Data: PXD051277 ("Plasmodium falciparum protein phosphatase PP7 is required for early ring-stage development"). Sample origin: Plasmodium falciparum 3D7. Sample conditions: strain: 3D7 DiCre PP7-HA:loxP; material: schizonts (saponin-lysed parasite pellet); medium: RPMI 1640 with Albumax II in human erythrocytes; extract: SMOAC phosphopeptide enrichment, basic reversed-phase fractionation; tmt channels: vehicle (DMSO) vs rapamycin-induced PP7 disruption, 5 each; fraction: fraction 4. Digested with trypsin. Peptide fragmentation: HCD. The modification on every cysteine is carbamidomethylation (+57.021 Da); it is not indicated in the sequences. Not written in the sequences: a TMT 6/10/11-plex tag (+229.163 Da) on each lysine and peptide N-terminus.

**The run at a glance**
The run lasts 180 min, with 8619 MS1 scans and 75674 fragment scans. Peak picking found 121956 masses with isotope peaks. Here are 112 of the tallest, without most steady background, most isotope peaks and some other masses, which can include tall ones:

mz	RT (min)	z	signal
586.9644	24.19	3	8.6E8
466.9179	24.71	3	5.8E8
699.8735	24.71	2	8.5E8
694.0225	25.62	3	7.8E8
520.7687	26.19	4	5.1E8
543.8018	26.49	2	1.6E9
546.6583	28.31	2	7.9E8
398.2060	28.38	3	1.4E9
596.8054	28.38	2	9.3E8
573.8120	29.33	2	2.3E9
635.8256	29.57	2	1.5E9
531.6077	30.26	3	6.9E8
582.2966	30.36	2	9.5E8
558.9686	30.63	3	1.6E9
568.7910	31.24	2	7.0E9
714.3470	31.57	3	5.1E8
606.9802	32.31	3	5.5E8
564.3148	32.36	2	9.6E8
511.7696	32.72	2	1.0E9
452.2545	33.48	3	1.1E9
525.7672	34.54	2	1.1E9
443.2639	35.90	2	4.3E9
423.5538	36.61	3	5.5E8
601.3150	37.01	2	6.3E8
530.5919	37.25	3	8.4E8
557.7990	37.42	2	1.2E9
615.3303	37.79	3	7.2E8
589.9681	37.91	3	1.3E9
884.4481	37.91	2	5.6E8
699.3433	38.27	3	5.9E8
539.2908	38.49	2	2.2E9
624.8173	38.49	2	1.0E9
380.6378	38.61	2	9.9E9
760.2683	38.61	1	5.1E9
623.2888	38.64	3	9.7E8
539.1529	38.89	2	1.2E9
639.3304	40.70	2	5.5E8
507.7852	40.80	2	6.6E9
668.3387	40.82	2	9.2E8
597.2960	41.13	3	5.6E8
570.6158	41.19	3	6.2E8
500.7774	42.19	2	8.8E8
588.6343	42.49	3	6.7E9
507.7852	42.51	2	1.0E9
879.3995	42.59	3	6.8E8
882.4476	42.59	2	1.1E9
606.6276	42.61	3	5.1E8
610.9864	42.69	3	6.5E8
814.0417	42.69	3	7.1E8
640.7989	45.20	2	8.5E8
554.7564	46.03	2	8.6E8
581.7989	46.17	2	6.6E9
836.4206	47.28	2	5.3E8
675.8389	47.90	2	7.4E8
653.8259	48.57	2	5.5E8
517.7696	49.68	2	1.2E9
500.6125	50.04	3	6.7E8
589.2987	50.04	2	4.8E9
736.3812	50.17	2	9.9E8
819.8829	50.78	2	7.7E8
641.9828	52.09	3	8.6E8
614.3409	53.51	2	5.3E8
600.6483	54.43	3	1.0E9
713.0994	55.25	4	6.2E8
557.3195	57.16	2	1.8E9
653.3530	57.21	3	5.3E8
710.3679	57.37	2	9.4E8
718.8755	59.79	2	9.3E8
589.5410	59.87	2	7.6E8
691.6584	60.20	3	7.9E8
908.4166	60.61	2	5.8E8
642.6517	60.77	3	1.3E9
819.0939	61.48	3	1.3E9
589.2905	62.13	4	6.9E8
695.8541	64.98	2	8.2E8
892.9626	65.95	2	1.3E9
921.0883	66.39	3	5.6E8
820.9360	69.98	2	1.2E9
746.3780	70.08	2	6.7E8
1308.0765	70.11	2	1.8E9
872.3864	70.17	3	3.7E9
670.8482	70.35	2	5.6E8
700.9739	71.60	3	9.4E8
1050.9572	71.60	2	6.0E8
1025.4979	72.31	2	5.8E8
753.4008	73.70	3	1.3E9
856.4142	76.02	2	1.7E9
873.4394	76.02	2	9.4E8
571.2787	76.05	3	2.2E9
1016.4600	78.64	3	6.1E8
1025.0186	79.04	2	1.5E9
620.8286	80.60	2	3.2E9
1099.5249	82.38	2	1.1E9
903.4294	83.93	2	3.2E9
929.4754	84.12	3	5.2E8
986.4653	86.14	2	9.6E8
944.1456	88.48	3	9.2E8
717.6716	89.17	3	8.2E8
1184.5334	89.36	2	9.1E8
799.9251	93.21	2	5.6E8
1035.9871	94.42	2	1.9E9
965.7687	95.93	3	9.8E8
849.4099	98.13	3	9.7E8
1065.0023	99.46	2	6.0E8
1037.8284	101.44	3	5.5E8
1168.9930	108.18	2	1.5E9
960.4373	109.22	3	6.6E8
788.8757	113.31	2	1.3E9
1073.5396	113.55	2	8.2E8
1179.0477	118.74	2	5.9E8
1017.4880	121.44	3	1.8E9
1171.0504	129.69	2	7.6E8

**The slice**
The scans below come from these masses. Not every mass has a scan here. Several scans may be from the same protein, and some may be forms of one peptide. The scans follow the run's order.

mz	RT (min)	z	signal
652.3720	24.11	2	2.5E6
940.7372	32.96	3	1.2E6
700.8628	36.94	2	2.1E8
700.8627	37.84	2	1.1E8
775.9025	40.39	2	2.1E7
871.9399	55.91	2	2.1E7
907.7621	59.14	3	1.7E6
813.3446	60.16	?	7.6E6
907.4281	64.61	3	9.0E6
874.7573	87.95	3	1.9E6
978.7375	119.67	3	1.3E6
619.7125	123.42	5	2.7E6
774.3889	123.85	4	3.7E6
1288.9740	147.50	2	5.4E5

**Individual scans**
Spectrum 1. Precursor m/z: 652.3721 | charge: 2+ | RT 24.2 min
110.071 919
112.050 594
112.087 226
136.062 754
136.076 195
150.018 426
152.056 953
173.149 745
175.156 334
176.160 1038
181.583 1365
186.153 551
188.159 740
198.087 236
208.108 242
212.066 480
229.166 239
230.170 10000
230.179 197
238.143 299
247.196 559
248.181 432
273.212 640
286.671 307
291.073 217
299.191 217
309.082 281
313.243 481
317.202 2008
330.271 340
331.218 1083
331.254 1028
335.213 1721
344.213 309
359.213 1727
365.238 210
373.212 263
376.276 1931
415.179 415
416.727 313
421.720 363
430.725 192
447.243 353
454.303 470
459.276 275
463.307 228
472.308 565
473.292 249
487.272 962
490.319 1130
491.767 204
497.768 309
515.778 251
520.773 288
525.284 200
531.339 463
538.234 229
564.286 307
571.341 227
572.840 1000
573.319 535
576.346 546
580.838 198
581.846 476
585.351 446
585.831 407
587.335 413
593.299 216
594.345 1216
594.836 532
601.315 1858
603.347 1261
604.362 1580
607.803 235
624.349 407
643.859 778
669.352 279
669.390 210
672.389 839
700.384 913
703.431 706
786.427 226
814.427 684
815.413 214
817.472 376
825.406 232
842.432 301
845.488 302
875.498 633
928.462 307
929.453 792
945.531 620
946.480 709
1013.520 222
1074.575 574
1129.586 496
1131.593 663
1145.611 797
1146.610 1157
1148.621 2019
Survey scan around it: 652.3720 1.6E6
Fragment assignments:
intact tag: 230.170
a1: 331.218
b1: 359.213
y1: 376.276
a2: 459.276
y2-H2O: 472.308
y2-NH3: 473.292
b2: 487.272
y2: 490.319
a3: 573.319
y3-NH3: 587.335
b3: 601.315
y3: 604.362
precursor-NH3^2: 643.859
a4: 672.389
b4: 700.384
y4: 703.431
a5: 786.427
b5: 814.427
y5: 817.472
b6: 928.462
y6: 945.531
Interpretation: EQNVNNK (confident, 99%)

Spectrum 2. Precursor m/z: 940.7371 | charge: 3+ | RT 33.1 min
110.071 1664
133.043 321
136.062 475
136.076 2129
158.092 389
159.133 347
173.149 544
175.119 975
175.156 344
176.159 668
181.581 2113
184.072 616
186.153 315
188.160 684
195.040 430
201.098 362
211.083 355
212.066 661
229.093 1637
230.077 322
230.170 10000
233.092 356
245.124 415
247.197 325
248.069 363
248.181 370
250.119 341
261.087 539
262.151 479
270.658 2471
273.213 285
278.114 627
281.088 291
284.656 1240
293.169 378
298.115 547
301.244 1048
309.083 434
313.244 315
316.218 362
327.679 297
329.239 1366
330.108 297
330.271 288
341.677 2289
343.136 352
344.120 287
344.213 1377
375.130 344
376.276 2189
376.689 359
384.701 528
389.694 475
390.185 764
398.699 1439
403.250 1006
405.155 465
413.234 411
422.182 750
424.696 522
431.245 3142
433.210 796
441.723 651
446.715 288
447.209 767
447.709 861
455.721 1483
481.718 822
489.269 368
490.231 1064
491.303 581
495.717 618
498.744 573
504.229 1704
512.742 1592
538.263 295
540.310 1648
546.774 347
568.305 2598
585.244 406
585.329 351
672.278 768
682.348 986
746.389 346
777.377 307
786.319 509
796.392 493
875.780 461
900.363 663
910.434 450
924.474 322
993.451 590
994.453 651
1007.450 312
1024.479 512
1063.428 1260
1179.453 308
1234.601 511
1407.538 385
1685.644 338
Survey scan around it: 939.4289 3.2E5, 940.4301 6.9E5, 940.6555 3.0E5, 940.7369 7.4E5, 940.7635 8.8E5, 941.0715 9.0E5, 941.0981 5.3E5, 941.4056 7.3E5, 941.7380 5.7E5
Fragment assignments:
immonium H: 110.071
immonium C(cam): 133.043
immonium Y: 136.076
y1-NH3: 158.092
y1: 175.119
int NN-CO: 201.098
int NN: 229.093
int ND: 230.077
intact tag: 230.170
y2-NH3: 245.124
int CS: 248.069
int NY-CO: 250.119
y2: 262.151
int NY: 278.114
b3^2: 284.656
a1: 316.218
b4^2: 341.677
int NNN: 343.136
int NND: 344.120
b1: 344.213
b5-H2O^2: 389.694
b5-NH3^2: 390.185
b5^2: 398.699
a2: 403.250
y3-NH3: 405.155
b2-H2O: 413.234
y3: 422.182
b2: 431.245
b6-H2O^2: 446.715
b6-NH3^2: 447.209
b6-NH3^2 isotope: 447.709
b6^2: 455.721
b7-NH3^2: 504.229
b7^2: 512.742
a3: 540.310
b3: 568.305
y4: 585.244
y5: 672.278
b4: 682.348
y6: 786.319
b5: 796.392
y7: 900.363
b6: 910.434
b7-NH3: 1007.450
b7: 1024.479
y8: 1063.428
Interpretation: NSHNNNNINYNNDYNNSYCSR (confident, 99%)

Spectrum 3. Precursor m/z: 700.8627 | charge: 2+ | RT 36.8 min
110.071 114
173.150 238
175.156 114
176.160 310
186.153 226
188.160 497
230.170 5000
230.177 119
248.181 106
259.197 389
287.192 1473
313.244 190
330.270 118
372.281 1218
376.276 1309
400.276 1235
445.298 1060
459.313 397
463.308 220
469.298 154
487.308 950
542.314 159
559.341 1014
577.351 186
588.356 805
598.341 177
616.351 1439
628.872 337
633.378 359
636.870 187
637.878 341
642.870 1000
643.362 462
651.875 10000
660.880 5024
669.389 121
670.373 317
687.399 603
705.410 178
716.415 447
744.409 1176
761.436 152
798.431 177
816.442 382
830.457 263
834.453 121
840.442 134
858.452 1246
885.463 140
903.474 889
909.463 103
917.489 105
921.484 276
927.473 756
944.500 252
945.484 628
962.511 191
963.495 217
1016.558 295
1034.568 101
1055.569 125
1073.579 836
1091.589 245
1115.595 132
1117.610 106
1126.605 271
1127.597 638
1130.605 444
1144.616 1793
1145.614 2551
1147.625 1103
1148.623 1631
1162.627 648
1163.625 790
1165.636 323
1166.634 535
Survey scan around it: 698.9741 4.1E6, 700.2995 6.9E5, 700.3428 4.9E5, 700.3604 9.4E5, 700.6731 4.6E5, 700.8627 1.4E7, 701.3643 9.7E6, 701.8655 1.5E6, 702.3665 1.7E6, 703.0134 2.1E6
Fragment assignments:
intact tag: 230.170
a1: 259.197
b1: 287.192
a2: 372.281
y1: 376.276
b2: 400.276
y2-H3PO4: 445.298
a3: 459.313
b3-H2O: 469.298
b3: 487.308
y3-H3PO4: 559.341
a4: 588.356
b4-H2O: 598.341
b4: 616.351
precursor-H3PO4^2: 651.875
y4-H3PO4: 687.399
a5: 716.415
b5: 744.409
y5-H3PO4: 816.442
a6: 830.457
b6-H2O: 840.442
b6: 858.452
y6-H3PO4: 903.474
b7-H3PO4: 927.473
y7-H3PO4: 1016.558
Interpretation: GLSEQNS[+79.9663]K (confident, 99%)

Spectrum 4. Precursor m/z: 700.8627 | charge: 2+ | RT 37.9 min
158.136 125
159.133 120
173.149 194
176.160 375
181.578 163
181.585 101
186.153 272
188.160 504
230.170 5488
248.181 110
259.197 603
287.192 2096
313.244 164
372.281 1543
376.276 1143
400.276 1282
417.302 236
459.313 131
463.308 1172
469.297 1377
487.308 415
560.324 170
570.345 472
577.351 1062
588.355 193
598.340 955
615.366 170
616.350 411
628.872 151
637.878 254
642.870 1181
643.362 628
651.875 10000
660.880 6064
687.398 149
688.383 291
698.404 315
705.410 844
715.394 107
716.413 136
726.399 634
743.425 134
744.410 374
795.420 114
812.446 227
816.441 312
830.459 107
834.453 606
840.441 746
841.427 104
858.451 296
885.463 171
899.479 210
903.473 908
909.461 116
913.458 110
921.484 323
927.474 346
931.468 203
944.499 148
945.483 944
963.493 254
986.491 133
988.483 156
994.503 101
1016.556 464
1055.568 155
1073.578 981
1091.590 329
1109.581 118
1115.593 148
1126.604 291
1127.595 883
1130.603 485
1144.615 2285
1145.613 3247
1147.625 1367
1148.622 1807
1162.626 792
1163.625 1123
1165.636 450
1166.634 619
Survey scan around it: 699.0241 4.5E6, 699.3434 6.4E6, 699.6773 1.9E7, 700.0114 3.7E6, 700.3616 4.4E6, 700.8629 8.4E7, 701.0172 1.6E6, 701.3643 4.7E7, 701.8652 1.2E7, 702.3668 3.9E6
Same precursor as scan 3. A modification may sit on another residue here, which would move the fragments between the two sites. Recurring here: scan 3's b1, b2 and y1.
Fragment assignments:
intact tag: 230.170
a1: 259.197
b1: 287.192
a2: 372.281
y1: 376.276
b2: 400.276
y2: 463.308
b3-H3PO4: 469.297
y3-NH3: 560.324
y3: 577.351
b4-H3PO4: 598.340
precursor-H3PO4^2: 651.875
y4-H2O: 687.398
y4-NH3: 688.383
y4: 705.410
b5-H3PO4: 726.399
y5-H2O: 816.441
y5: 834.453
b6-H3PO4: 840.441
y6-H3PO4: 903.473
b7-H3PO4: 927.474
y7-H3PO4: 1016.556
Interpretation: GLS[+79.9663]EQNSK (confident, 99%)

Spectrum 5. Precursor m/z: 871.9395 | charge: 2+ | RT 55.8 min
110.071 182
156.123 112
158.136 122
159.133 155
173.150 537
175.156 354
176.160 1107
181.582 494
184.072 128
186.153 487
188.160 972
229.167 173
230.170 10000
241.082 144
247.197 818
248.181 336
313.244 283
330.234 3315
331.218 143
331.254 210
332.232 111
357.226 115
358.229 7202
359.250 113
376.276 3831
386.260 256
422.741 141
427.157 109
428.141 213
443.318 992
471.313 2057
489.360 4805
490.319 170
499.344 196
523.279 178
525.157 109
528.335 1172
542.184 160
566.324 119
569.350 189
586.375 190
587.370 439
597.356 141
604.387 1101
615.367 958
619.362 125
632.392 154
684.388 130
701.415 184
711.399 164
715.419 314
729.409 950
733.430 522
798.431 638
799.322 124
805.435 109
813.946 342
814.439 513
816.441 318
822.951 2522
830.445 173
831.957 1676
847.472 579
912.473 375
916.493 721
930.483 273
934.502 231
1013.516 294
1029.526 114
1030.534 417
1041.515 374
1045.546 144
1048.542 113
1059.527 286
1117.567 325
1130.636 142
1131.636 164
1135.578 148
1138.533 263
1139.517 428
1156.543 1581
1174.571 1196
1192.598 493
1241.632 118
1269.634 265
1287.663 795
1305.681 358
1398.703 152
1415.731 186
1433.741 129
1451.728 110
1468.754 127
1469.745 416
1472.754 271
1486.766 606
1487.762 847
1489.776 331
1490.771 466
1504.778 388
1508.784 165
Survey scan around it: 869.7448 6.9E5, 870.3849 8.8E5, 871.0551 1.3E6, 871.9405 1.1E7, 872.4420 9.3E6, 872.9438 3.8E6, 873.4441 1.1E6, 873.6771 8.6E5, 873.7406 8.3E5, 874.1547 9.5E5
Fragment assignments:
intact tag: 230.170
a1: 330.234
b1: 358.229
y1-NH3: 359.250
y1: 376.276
a2: 443.318
b2: 471.313
y2: 489.360
b3: 528.335
y3-H2O: 586.375
a4: 587.370
b4-H2O: 597.356
y3: 604.387
b4: 615.367
a5: 701.415
b5-H2O: 711.399
y4-H2O: 715.419
b5: 729.409
y4: 733.430
b6-H3PO4: 798.431
precursor-H3PO4^2: 822.951
y5-NH3: 830.445
y5: 847.472
b7-H3PO4: 912.473
y6-H3PO4: 916.493
y7-H3PO4: 1030.534
b8-H3PO4: 1041.515
y8-H3PO4: 1117.567
b9-H3PO4: 1156.543
b10-H3PO4: 1269.634
Interpretation: QIGSNS[+79.9663]NEDIK (confident, 98%)

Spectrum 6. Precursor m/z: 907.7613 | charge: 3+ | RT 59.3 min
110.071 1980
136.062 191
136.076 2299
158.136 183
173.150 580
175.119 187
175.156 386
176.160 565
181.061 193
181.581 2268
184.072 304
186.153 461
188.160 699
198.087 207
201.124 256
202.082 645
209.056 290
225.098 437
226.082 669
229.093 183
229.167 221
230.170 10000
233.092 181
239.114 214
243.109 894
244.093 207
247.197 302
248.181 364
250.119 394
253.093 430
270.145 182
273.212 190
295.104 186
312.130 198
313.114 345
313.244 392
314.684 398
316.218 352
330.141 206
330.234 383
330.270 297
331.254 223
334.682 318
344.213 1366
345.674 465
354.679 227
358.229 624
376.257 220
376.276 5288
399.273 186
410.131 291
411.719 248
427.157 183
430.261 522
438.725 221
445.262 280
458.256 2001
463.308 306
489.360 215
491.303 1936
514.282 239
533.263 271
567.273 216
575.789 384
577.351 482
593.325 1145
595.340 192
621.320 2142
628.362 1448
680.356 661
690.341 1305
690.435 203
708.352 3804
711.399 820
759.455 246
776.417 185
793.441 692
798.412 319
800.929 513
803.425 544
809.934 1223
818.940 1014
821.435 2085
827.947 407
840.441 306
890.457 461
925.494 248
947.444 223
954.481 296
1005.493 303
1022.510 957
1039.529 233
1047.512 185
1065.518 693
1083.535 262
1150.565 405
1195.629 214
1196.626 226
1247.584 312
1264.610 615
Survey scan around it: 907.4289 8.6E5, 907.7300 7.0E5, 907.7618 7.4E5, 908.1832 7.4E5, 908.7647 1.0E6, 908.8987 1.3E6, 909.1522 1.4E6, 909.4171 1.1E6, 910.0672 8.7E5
Fragment assignments:
immonium H: 110.071
immonium Y: 136.076
int SN-H2O: 184.072
int SI: 201.124
int SN: 202.082
int HD-CO: 225.098
int NE-H2O: 226.082
intact tag: 230.170
int NQ: 243.109
int NE: 244.093
int HD: 253.093
int SNQ-H2O: 312.130
y3^2: 314.684
a1: 316.218
int SNQ: 330.141
b1: 344.213
y1: 376.276
a2: 430.261
b2: 458.256
y2: 491.303
a3: 593.325
b3: 621.320
y3: 628.362
a4: 680.356
b4-H2O: 690.341
b4: 708.352
y4-H3PO4: 711.399
a5: 793.441
b5-H2O: 803.425
b5: 821.435
y5-H3PO4: 840.441
b6-H2O: 890.457
y6-H3PO4: 954.481
b7-NH3: 1005.493
b7: 1022.510
b8: 1150.565
y8-H3PO4: 1195.629
y8-H3PO4 isotope: 1196.626
b9-NH3: 1247.584
b9: 1264.610
Interpretation: NNYSISNQNYIQNET[+79.9663]HDK at M+1 (probable, 90%)

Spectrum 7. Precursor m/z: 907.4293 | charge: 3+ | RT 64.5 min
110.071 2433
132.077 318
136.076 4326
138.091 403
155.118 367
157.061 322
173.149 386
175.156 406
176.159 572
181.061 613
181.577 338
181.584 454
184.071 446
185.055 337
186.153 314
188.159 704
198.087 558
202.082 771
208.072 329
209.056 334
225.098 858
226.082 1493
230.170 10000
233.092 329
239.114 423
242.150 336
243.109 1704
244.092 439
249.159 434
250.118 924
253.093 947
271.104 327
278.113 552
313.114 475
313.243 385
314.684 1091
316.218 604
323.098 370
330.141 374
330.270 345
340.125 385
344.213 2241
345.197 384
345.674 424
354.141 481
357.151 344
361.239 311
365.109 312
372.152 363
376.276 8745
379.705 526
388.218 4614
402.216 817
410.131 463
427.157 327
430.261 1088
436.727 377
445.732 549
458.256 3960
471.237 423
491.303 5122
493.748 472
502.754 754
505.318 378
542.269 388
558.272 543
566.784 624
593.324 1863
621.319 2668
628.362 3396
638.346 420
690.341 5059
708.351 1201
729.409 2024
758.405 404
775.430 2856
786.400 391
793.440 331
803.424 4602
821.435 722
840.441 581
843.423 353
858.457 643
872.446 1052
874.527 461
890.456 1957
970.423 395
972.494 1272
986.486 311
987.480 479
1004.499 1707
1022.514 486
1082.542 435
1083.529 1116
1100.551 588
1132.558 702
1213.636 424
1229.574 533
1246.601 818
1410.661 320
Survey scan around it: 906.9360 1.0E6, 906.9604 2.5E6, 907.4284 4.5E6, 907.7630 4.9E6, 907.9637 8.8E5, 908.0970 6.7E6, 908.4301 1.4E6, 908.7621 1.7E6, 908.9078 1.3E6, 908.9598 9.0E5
Fragment assignments:
immonium H: 110.071
immonium Y: 136.076
int HD-CO: 225.098
int NE-H2O: 226.082
intact tag: 230.170
int TH: 239.114
int IQ: 242.150
int NQ: 243.109
int NE: 244.092
int NY-CO: 250.118
int HD: 253.093
int NY: 278.113
y3^2: 314.684
a1: 316.218
b1: 344.213
int THD: 354.141
int NQN: 357.151
int QNE: 372.152
y1: 376.276
a2: 430.261
b2: 458.256
y2: 491.303
y7-NH3^2: 542.269
a3: 593.324
b3: 621.319
y3: 628.362
b4-H2O: 690.341
b4: 708.351
y4: 729.409
a5: 793.440
b5-H2O: 803.424
b5: 821.435
y5-H2O: 840.441
y5: 858.457
b6-H3PO4: 890.456
b6-H2O: 970.423
y6: 972.494
b7-H3PO4: 1004.499
y7-H2O: 1082.542
y7-NH3: 1083.529
y7: 1100.551
b8-H3PO4: 1132.558
y8: 1213.636
b9-H3PO4: 1246.601
Interpretation: NNYSIS[+79.9663]NQNYIQNETHDK (probable, 85%) / NNYS[+79.9663]ISNQNYIQNETHDK (unlikely, 10%)

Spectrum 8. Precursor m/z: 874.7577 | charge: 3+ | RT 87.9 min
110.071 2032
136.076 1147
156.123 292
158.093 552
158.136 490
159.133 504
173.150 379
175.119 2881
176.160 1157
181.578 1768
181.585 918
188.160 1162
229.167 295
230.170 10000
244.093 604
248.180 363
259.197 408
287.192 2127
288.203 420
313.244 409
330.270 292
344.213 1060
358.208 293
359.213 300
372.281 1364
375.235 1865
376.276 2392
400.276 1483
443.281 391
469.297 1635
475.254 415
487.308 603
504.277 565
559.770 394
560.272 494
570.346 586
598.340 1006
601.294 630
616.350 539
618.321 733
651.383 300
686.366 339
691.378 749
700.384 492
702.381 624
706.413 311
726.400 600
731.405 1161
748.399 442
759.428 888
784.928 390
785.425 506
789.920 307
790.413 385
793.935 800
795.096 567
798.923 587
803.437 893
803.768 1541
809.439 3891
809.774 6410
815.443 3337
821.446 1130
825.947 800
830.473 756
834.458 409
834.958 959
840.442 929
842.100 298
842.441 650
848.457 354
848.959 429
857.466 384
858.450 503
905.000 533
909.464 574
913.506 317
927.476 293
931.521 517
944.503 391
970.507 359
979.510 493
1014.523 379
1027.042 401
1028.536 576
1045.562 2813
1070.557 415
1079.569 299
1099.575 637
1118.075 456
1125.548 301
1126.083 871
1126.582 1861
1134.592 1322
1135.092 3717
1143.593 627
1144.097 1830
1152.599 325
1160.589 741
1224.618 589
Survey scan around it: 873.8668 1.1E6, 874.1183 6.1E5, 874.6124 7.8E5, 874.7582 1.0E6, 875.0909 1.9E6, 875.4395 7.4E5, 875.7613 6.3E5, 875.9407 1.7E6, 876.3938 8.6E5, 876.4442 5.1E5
Fragment assignments:
y1-NH3: 158.093
y1: 175.119
intact tag: 230.170
a1: 259.197
b1: 287.192
y2: 288.203
y3-NH3: 358.208
a2: 372.281
y3: 375.235
b2: 400.276
b3-H3PO4: 469.297
y4: 504.277
b4-H3PO4: 598.340
y5-NH3: 601.294
y5: 618.321
b5-H3PO4: 726.400
y6: 731.405
y11^2: 759.428
y12-H3PO4^2: 793.935
y7: 830.473
b6-H3PO4: 840.442
precursor-H3PO4^3: 842.100
precursor-H3PO4^3 isotope: 842.441
y8-H2O: 913.506
y8: 931.521
y15-H3PO4^2: 979.510
y9-NH3: 1028.536
y9: 1045.562
y10: 1160.589
Interpretation: GLS[+79.9663]EQNS[+79.9663]KDNTVINESLR (confident, 99%)

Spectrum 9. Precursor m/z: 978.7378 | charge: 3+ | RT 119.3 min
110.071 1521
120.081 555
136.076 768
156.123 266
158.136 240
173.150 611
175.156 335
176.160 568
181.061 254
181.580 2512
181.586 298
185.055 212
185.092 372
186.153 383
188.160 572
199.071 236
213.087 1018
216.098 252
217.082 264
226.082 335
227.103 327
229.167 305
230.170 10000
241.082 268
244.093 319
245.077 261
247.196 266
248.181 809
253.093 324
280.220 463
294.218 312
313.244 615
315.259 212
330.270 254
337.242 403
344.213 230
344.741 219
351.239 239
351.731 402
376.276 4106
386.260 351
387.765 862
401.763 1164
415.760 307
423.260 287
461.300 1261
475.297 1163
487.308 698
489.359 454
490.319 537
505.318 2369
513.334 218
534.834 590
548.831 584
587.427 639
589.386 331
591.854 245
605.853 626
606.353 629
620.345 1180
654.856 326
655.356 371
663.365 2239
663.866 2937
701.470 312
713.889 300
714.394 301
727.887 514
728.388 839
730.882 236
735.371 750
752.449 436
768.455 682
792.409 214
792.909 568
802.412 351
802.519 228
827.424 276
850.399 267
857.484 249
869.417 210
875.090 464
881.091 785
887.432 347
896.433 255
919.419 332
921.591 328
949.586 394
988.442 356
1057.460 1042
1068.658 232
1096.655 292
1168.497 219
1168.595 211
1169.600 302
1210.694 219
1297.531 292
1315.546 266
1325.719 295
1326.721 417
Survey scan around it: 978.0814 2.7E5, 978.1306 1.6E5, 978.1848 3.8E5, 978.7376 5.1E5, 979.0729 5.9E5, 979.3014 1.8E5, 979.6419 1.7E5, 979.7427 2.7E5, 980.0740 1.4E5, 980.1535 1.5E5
Fragment assignments:
immonium F: 120.081
intact tag: 230.170
b1^2: 294.218
b2^2: 351.239
y1: 376.276
b3^2: 401.763
b4^2: 475.297
y2-H2O: 487.308
y2: 505.318
b5^2: 548.831
b1: 587.427
b6^2: 605.853
b6^2 isotope: 606.353
y3: 620.345
b7-NH3^2: 654.856
b7-NH3^2 isotope: 655.356
b7^2: 663.365
b7^2 isotope: 663.866
b2: 701.470
b8^2: 727.887
b8^2 isotope: 728.388
y4: 735.371
b9^2: 792.409
b3: 802.519
y5: 850.399
y6-H3PO4: 919.419
a4: 921.591
b4: 949.586
a5: 1068.658
b5: 1096.655
b6: 1210.694
b7: 1325.719
b7 isotope: 1326.721
Interpretation: KNTFFNDEES[+79.9663]S[+79.9663]S[+79.9663]DDDEK (confident, 99%)

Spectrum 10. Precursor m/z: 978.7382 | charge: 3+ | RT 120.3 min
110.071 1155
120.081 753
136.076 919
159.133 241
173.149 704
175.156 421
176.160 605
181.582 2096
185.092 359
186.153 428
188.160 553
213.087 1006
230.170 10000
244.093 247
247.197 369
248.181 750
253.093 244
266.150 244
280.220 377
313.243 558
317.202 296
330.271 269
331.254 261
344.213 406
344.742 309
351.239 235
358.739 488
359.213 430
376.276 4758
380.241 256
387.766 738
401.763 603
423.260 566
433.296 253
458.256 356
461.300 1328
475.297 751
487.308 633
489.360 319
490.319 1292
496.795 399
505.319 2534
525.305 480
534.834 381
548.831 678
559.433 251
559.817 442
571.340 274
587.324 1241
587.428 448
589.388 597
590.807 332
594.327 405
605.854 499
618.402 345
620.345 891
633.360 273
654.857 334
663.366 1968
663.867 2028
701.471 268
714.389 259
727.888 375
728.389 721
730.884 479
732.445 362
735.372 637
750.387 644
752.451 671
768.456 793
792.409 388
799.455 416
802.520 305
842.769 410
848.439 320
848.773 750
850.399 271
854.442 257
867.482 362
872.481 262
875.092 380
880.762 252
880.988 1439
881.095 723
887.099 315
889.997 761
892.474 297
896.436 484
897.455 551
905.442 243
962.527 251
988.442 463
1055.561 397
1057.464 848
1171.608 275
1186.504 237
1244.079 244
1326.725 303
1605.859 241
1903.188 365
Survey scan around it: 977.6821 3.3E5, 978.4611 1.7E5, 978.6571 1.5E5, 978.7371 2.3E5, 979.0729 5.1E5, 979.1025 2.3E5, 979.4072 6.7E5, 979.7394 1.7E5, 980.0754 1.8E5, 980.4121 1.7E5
The same precursor as scan 9. Recurring here: that scan's b7^2, b8^2, b9^2, y1, y2, y3, y4 and y5.
Fragment assignments:
immonium F: 120.081
intact tag: 230.170
b2^2: 351.239
y1: 376.276
b3^2: 401.763
b4^2: 475.297
y2-H2O: 487.308
y2: 505.319
b5^2: 548.831
a1: 559.433
b1: 587.428
b6^2: 605.854
y3: 620.345
b7-NH3^2: 654.857
b7^2: 663.366
b7^2 isotope: 663.867
b2: 701.471
b8^2: 727.888
y4: 735.372
b9^2: 792.409
b3: 802.520
y5: 850.399
Interpretation: KNTFFNDEES[+79.9663]S[+79.9663]S[+79.9663]DDDEK (confident, 99%)

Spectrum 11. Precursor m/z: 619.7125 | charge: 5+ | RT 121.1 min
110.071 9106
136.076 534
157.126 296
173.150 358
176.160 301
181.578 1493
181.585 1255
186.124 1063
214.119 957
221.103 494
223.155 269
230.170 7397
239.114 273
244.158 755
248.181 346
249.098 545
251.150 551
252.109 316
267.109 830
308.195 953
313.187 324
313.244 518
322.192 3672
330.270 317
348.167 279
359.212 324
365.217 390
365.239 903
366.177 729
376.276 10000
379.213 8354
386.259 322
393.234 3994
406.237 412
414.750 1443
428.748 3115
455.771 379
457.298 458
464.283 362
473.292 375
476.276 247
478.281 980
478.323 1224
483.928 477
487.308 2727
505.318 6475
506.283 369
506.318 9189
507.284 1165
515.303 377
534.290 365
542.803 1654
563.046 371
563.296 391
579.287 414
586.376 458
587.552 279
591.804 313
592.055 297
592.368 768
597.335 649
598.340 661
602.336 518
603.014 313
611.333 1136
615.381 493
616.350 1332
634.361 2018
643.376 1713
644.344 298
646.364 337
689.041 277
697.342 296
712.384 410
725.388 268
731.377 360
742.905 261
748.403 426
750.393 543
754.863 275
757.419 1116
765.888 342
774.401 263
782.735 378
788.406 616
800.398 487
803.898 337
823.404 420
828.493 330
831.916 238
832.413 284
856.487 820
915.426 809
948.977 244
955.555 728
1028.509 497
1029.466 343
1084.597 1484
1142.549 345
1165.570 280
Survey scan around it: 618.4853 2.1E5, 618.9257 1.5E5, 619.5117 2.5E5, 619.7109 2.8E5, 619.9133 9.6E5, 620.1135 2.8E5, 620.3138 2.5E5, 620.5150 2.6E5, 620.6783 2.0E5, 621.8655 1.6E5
Fragment assignments:
immonium H: 110.071
immonium Y: 136.076
int NV-CO: 186.124
int NV: 214.119
int IH-CO: 223.155
intact tag: 230.170
int EH-CO: 239.114
y2-H2O^2: 244.158
int EH-H2O: 249.098
int IH: 251.150
int HN: 252.109
int EH: 267.109
b3-H2O^2: 313.187
b3^2: 322.192
int VEH-H2O: 348.167
a1: 365.239
int VEH: 366.177
y1: 376.276
b4^2: 379.213
b1: 393.234
b5^2: 428.748
int DK: 473.292
b6^2: 478.281
a2: 478.323
b10^3: 483.928
y2-H2O: 487.308
y2: 505.318
b2: 506.318
b7-NH3^2: 534.290
b7^2: 542.803
int LDK: 586.376
int DKE: 602.336
b11^3: 603.014
b8^2: 611.333
a3: 615.381
y3-H2O: 616.350
y3: 634.361
b3: 643.376
b13^3: 689.041
b10^2: 725.388
y4-NH3: 731.377
y4: 748.403
b4: 757.419
y9-H3PO4^2: 774.401
a5: 828.493
y10-H3PO4^2: 831.916
y10-H3PO4^2 isotope: 832.413
b5: 856.487
b6: 955.555
b7: 1084.597
Interpretation: YIHNVVEHLDKEES[+79.9663]DNEEK (confident, 99%)

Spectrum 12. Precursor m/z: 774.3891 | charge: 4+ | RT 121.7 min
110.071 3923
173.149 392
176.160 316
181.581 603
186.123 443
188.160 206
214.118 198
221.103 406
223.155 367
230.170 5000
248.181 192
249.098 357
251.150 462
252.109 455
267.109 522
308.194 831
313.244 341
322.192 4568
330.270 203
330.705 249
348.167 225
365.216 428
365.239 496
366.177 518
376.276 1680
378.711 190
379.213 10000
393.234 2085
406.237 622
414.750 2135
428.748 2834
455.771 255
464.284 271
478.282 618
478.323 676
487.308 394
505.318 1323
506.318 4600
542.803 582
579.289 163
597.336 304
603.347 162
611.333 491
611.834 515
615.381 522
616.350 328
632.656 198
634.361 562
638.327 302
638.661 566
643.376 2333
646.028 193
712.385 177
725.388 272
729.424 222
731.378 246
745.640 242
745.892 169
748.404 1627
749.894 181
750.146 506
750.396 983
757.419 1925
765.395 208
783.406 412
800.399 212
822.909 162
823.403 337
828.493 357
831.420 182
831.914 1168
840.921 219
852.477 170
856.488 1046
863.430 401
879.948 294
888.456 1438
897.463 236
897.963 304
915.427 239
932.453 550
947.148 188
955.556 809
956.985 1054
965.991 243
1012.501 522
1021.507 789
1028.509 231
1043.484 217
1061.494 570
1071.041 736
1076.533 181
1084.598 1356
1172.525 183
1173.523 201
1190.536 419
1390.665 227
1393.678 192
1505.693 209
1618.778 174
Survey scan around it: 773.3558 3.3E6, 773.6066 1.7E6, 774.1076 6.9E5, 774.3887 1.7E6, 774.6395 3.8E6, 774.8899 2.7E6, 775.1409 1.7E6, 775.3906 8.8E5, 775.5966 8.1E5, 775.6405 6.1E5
The same neutral mass as scan 11, in a different charge state. Shared peaks include that scan's b7, b7^2, b8^2, b10^2, y1, y2, y3 and y4.
Fragment assignments:
immonium H: 110.071
int NV-CO: 186.123
int NV: 214.118
int IH-CO: 223.155
intact tag: 230.170
int EH-H2O: 249.098
int IH: 251.150
int HN: 252.109
int EH: 267.109
b3^2: 322.192
int VEH-H2O: 348.167
a1: 365.239
int VEH: 366.177
y1: 376.276
b4^2: 379.213
b1: 393.234
b5^2: 428.748
b6^2: 478.282
a2: 478.323
y2-H2O: 487.308
y2: 505.318
b2: 506.318
b7^2: 542.803
b8^2: 611.333
b8^2 isotope: 611.834
a3: 615.381
y3-H2O: 616.350
y3: 634.361
b3: 643.376
b12^3: 646.028
b10^2: 725.388
a4: 729.424
y4-NH3: 731.378
y4: 748.404
precursor-H3PO4^4: 749.894
precursor-H3PO4^4 isotope: 750.146
precursor-H3PO4^4 2nd isotope: 750.396
b4: 757.419
a5: 828.493
y10-H3PO4^2: 831.914
b5: 856.488
y5: 863.430
y11-H3PO4^2: 888.456
y6-H3PO4: 932.453
b6: 955.556
y12-H3PO4^2: 956.985
y13-H3PO4^2: 1021.507
y7-H3PO4: 1061.494
y14-H3PO4^2: 1071.041
b7: 1084.598
y8-H3PO4: 1190.536
Interpretation: YIHNVVEHLDKEES[+79.9663]DNEEK (confident, 99%)

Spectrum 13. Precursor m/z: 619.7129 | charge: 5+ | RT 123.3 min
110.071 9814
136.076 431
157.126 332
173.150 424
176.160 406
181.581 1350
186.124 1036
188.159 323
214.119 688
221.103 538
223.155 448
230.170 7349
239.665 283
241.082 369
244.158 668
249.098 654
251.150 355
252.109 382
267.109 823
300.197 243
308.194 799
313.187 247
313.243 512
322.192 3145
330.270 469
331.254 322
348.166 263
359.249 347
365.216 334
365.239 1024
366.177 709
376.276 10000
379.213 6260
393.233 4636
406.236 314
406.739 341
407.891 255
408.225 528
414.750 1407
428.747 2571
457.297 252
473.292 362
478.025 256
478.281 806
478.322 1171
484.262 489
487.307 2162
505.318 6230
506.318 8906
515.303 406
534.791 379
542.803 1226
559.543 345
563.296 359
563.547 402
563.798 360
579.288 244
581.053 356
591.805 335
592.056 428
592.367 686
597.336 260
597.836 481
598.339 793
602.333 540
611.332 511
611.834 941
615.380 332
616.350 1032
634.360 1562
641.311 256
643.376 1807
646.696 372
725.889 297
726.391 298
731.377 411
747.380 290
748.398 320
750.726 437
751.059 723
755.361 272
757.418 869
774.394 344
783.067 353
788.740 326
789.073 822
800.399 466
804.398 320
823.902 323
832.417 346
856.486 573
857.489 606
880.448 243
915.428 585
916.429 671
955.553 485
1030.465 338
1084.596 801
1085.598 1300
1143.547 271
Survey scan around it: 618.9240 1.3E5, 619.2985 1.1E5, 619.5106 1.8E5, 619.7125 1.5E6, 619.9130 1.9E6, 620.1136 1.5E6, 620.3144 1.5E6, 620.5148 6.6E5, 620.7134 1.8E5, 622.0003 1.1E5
Same neutral mass as scan 12, at another charge, but 2 min later. Recurring here: scan 12's b6^2, b7, b7^2, b8^2, y1, y2, y3 and y4.
Fragment assignments:
immonium H: 110.071
immonium Y: 136.076
int NV-CO: 186.124
int NV: 214.119
int IH-CO: 223.155
intact tag: 230.170
y2-H2O^2: 244.158
int EH-H2O: 249.098
int IH: 251.150
int HN: 252.109
int EH: 267.109
b3-H2O^2: 313.187
b3^2: 322.192
int VEH-H2O: 348.166
y1-NH3: 359.249
a1: 365.239
int VEH: 366.177
y1: 376.276
b4^2: 379.213
b1: 393.233
b8^3: 407.891
b5^2: 428.747
int DK: 473.292
b6^2: 478.281
a2: 478.322
y2-H2O: 487.307
y2: 505.318
b2: 506.318
b7^2: 542.803
int DKE: 602.333
b8^2: 611.332
a3: 615.380
y3-H2O: 616.350
y3: 634.360
b3: 643.376
y4-NH3: 731.377
y4: 748.398
b4: 757.418
y9-H3PO4^2: 774.394
b5: 856.486
b5 isotope: 857.489
b6: 955.553
b7: 1084.596
Interpretation: YIHNVVEHLDKEES[+79.9663]DNEEK (confident, 99%)

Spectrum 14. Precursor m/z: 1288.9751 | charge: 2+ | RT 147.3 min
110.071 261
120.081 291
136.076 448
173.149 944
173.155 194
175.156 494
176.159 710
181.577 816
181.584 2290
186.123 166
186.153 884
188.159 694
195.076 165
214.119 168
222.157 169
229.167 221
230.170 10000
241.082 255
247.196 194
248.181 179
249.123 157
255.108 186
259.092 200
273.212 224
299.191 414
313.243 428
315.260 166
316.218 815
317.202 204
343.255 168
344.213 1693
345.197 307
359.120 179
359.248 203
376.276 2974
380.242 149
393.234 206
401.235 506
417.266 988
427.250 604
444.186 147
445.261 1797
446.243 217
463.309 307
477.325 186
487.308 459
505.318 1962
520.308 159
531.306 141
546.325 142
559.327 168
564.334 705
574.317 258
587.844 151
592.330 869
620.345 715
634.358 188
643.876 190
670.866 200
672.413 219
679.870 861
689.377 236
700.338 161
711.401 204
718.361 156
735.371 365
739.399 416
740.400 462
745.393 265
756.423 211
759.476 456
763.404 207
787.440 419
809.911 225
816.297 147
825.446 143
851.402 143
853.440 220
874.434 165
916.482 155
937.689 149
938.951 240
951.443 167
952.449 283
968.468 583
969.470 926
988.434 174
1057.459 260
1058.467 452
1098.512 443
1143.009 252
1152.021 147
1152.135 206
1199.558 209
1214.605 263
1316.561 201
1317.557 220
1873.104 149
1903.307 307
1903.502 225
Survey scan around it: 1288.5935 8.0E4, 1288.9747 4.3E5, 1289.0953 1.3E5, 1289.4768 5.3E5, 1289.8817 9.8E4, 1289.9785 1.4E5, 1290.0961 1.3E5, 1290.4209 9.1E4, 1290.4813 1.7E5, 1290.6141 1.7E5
Against scan 9, this peptide measures about 357.26 Da lighter. Recurring here: scan 9's y1, y2, y3 and y4. Moved by the same mass: scan 9's b2 to 344.213 (b1 here), b3 to 445.261 (b2 here), b4 to 592.330 (b3 here), b5 to 739.399 (b4 here), b6 to 853.440 (b5 here).
Fragment assignments:
immonium F: 120.081
intact tag: 230.170
a1: 316.218
b1: 344.213
int NDE: 359.120
y1-NH3: 359.248
y1: 376.276
a2: 417.266
b2-H2O: 427.250
b2: 445.261
y2-H2O: 487.308
y2: 505.318
a3: 564.334
b3-H2O: 574.317
b3: 592.330
y3: 620.345
a4: 711.401
y4: 735.371
b4: 739.399
a5: 825.446
b5: 853.440
b6-NH3: 951.443
b6: 968.468
Interpretation: NTFFNDEES[+79.9663]S[+79.9663]S[+79.9663]DDDEK (probable, 90%)

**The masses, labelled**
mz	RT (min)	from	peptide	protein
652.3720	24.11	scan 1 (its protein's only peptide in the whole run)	EQNVNNK	Lipoprotein (Q8IM76) (rests on one peptide)
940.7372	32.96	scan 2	NSHNNNNINYNNDYNNSYCSR	Uncharacterized protein (Q8IKU7)
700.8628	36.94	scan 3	GLSEQNS[+79.9663]K	Uncharacterized protein (A0A143ZVB6)
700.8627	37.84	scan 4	GLS[+79.9663]EQNSK	Uncharacterized protein (A0A143ZVB6)
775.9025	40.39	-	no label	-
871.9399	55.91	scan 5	QIGSNS[+79.9663]NEDIK	Uncharacterized protein (A0A143ZVB6)
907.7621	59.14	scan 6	NNYSISNQNYIQNET[+79.9663]HDK at M+1	Uncharacterized protein (Q8IKU7)
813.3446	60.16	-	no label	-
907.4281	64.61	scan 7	NNYSIS[+79.9663]NQNYIQNETHDK (site uncertain)	Uncharacterized protein (Q8IKU7)
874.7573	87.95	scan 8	GLS[+79.9663]EQNS[+79.9663]KDNTVINESLR	Uncharacterized protein (A0A143ZVB6)
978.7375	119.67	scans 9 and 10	KNTFFNDEES[+79.9663]S[+79.9663]S[+79.9663]DDDEK	Uncharacterized protein (Q8IKU7)
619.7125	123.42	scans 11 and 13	YIHNVVEHLDKEES[+79.9663]DNEEK	Uncharacterized protein (A0A143ZVB6)
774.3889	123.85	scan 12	YIHNVVEHLDKEES[+79.9663]DNEEK	Uncharacterized protein (A0A143ZVB6)
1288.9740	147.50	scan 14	NTFFNDEES[+79.9663]S[+79.9663]S[+79.9663]DDDEK	Uncharacterized protein (Q8IKU7)

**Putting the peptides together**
- Scans 2, 6, 7, 9, 10 and 14: 4 peptides of Uncharacterized protein (PF3D7_1453000, Q8IKU7). These scans cover residues 150-166, 263-283 and 774-791 of its 931 residues.
- Scans 3, 4, 5, 8, 11, 12 and 13: 4 peptides of Uncharacterized protein (PF3D7_0903600.1, A0A143ZVB6). These scans cover residues 153-189 and 440-450 of its 760 residues.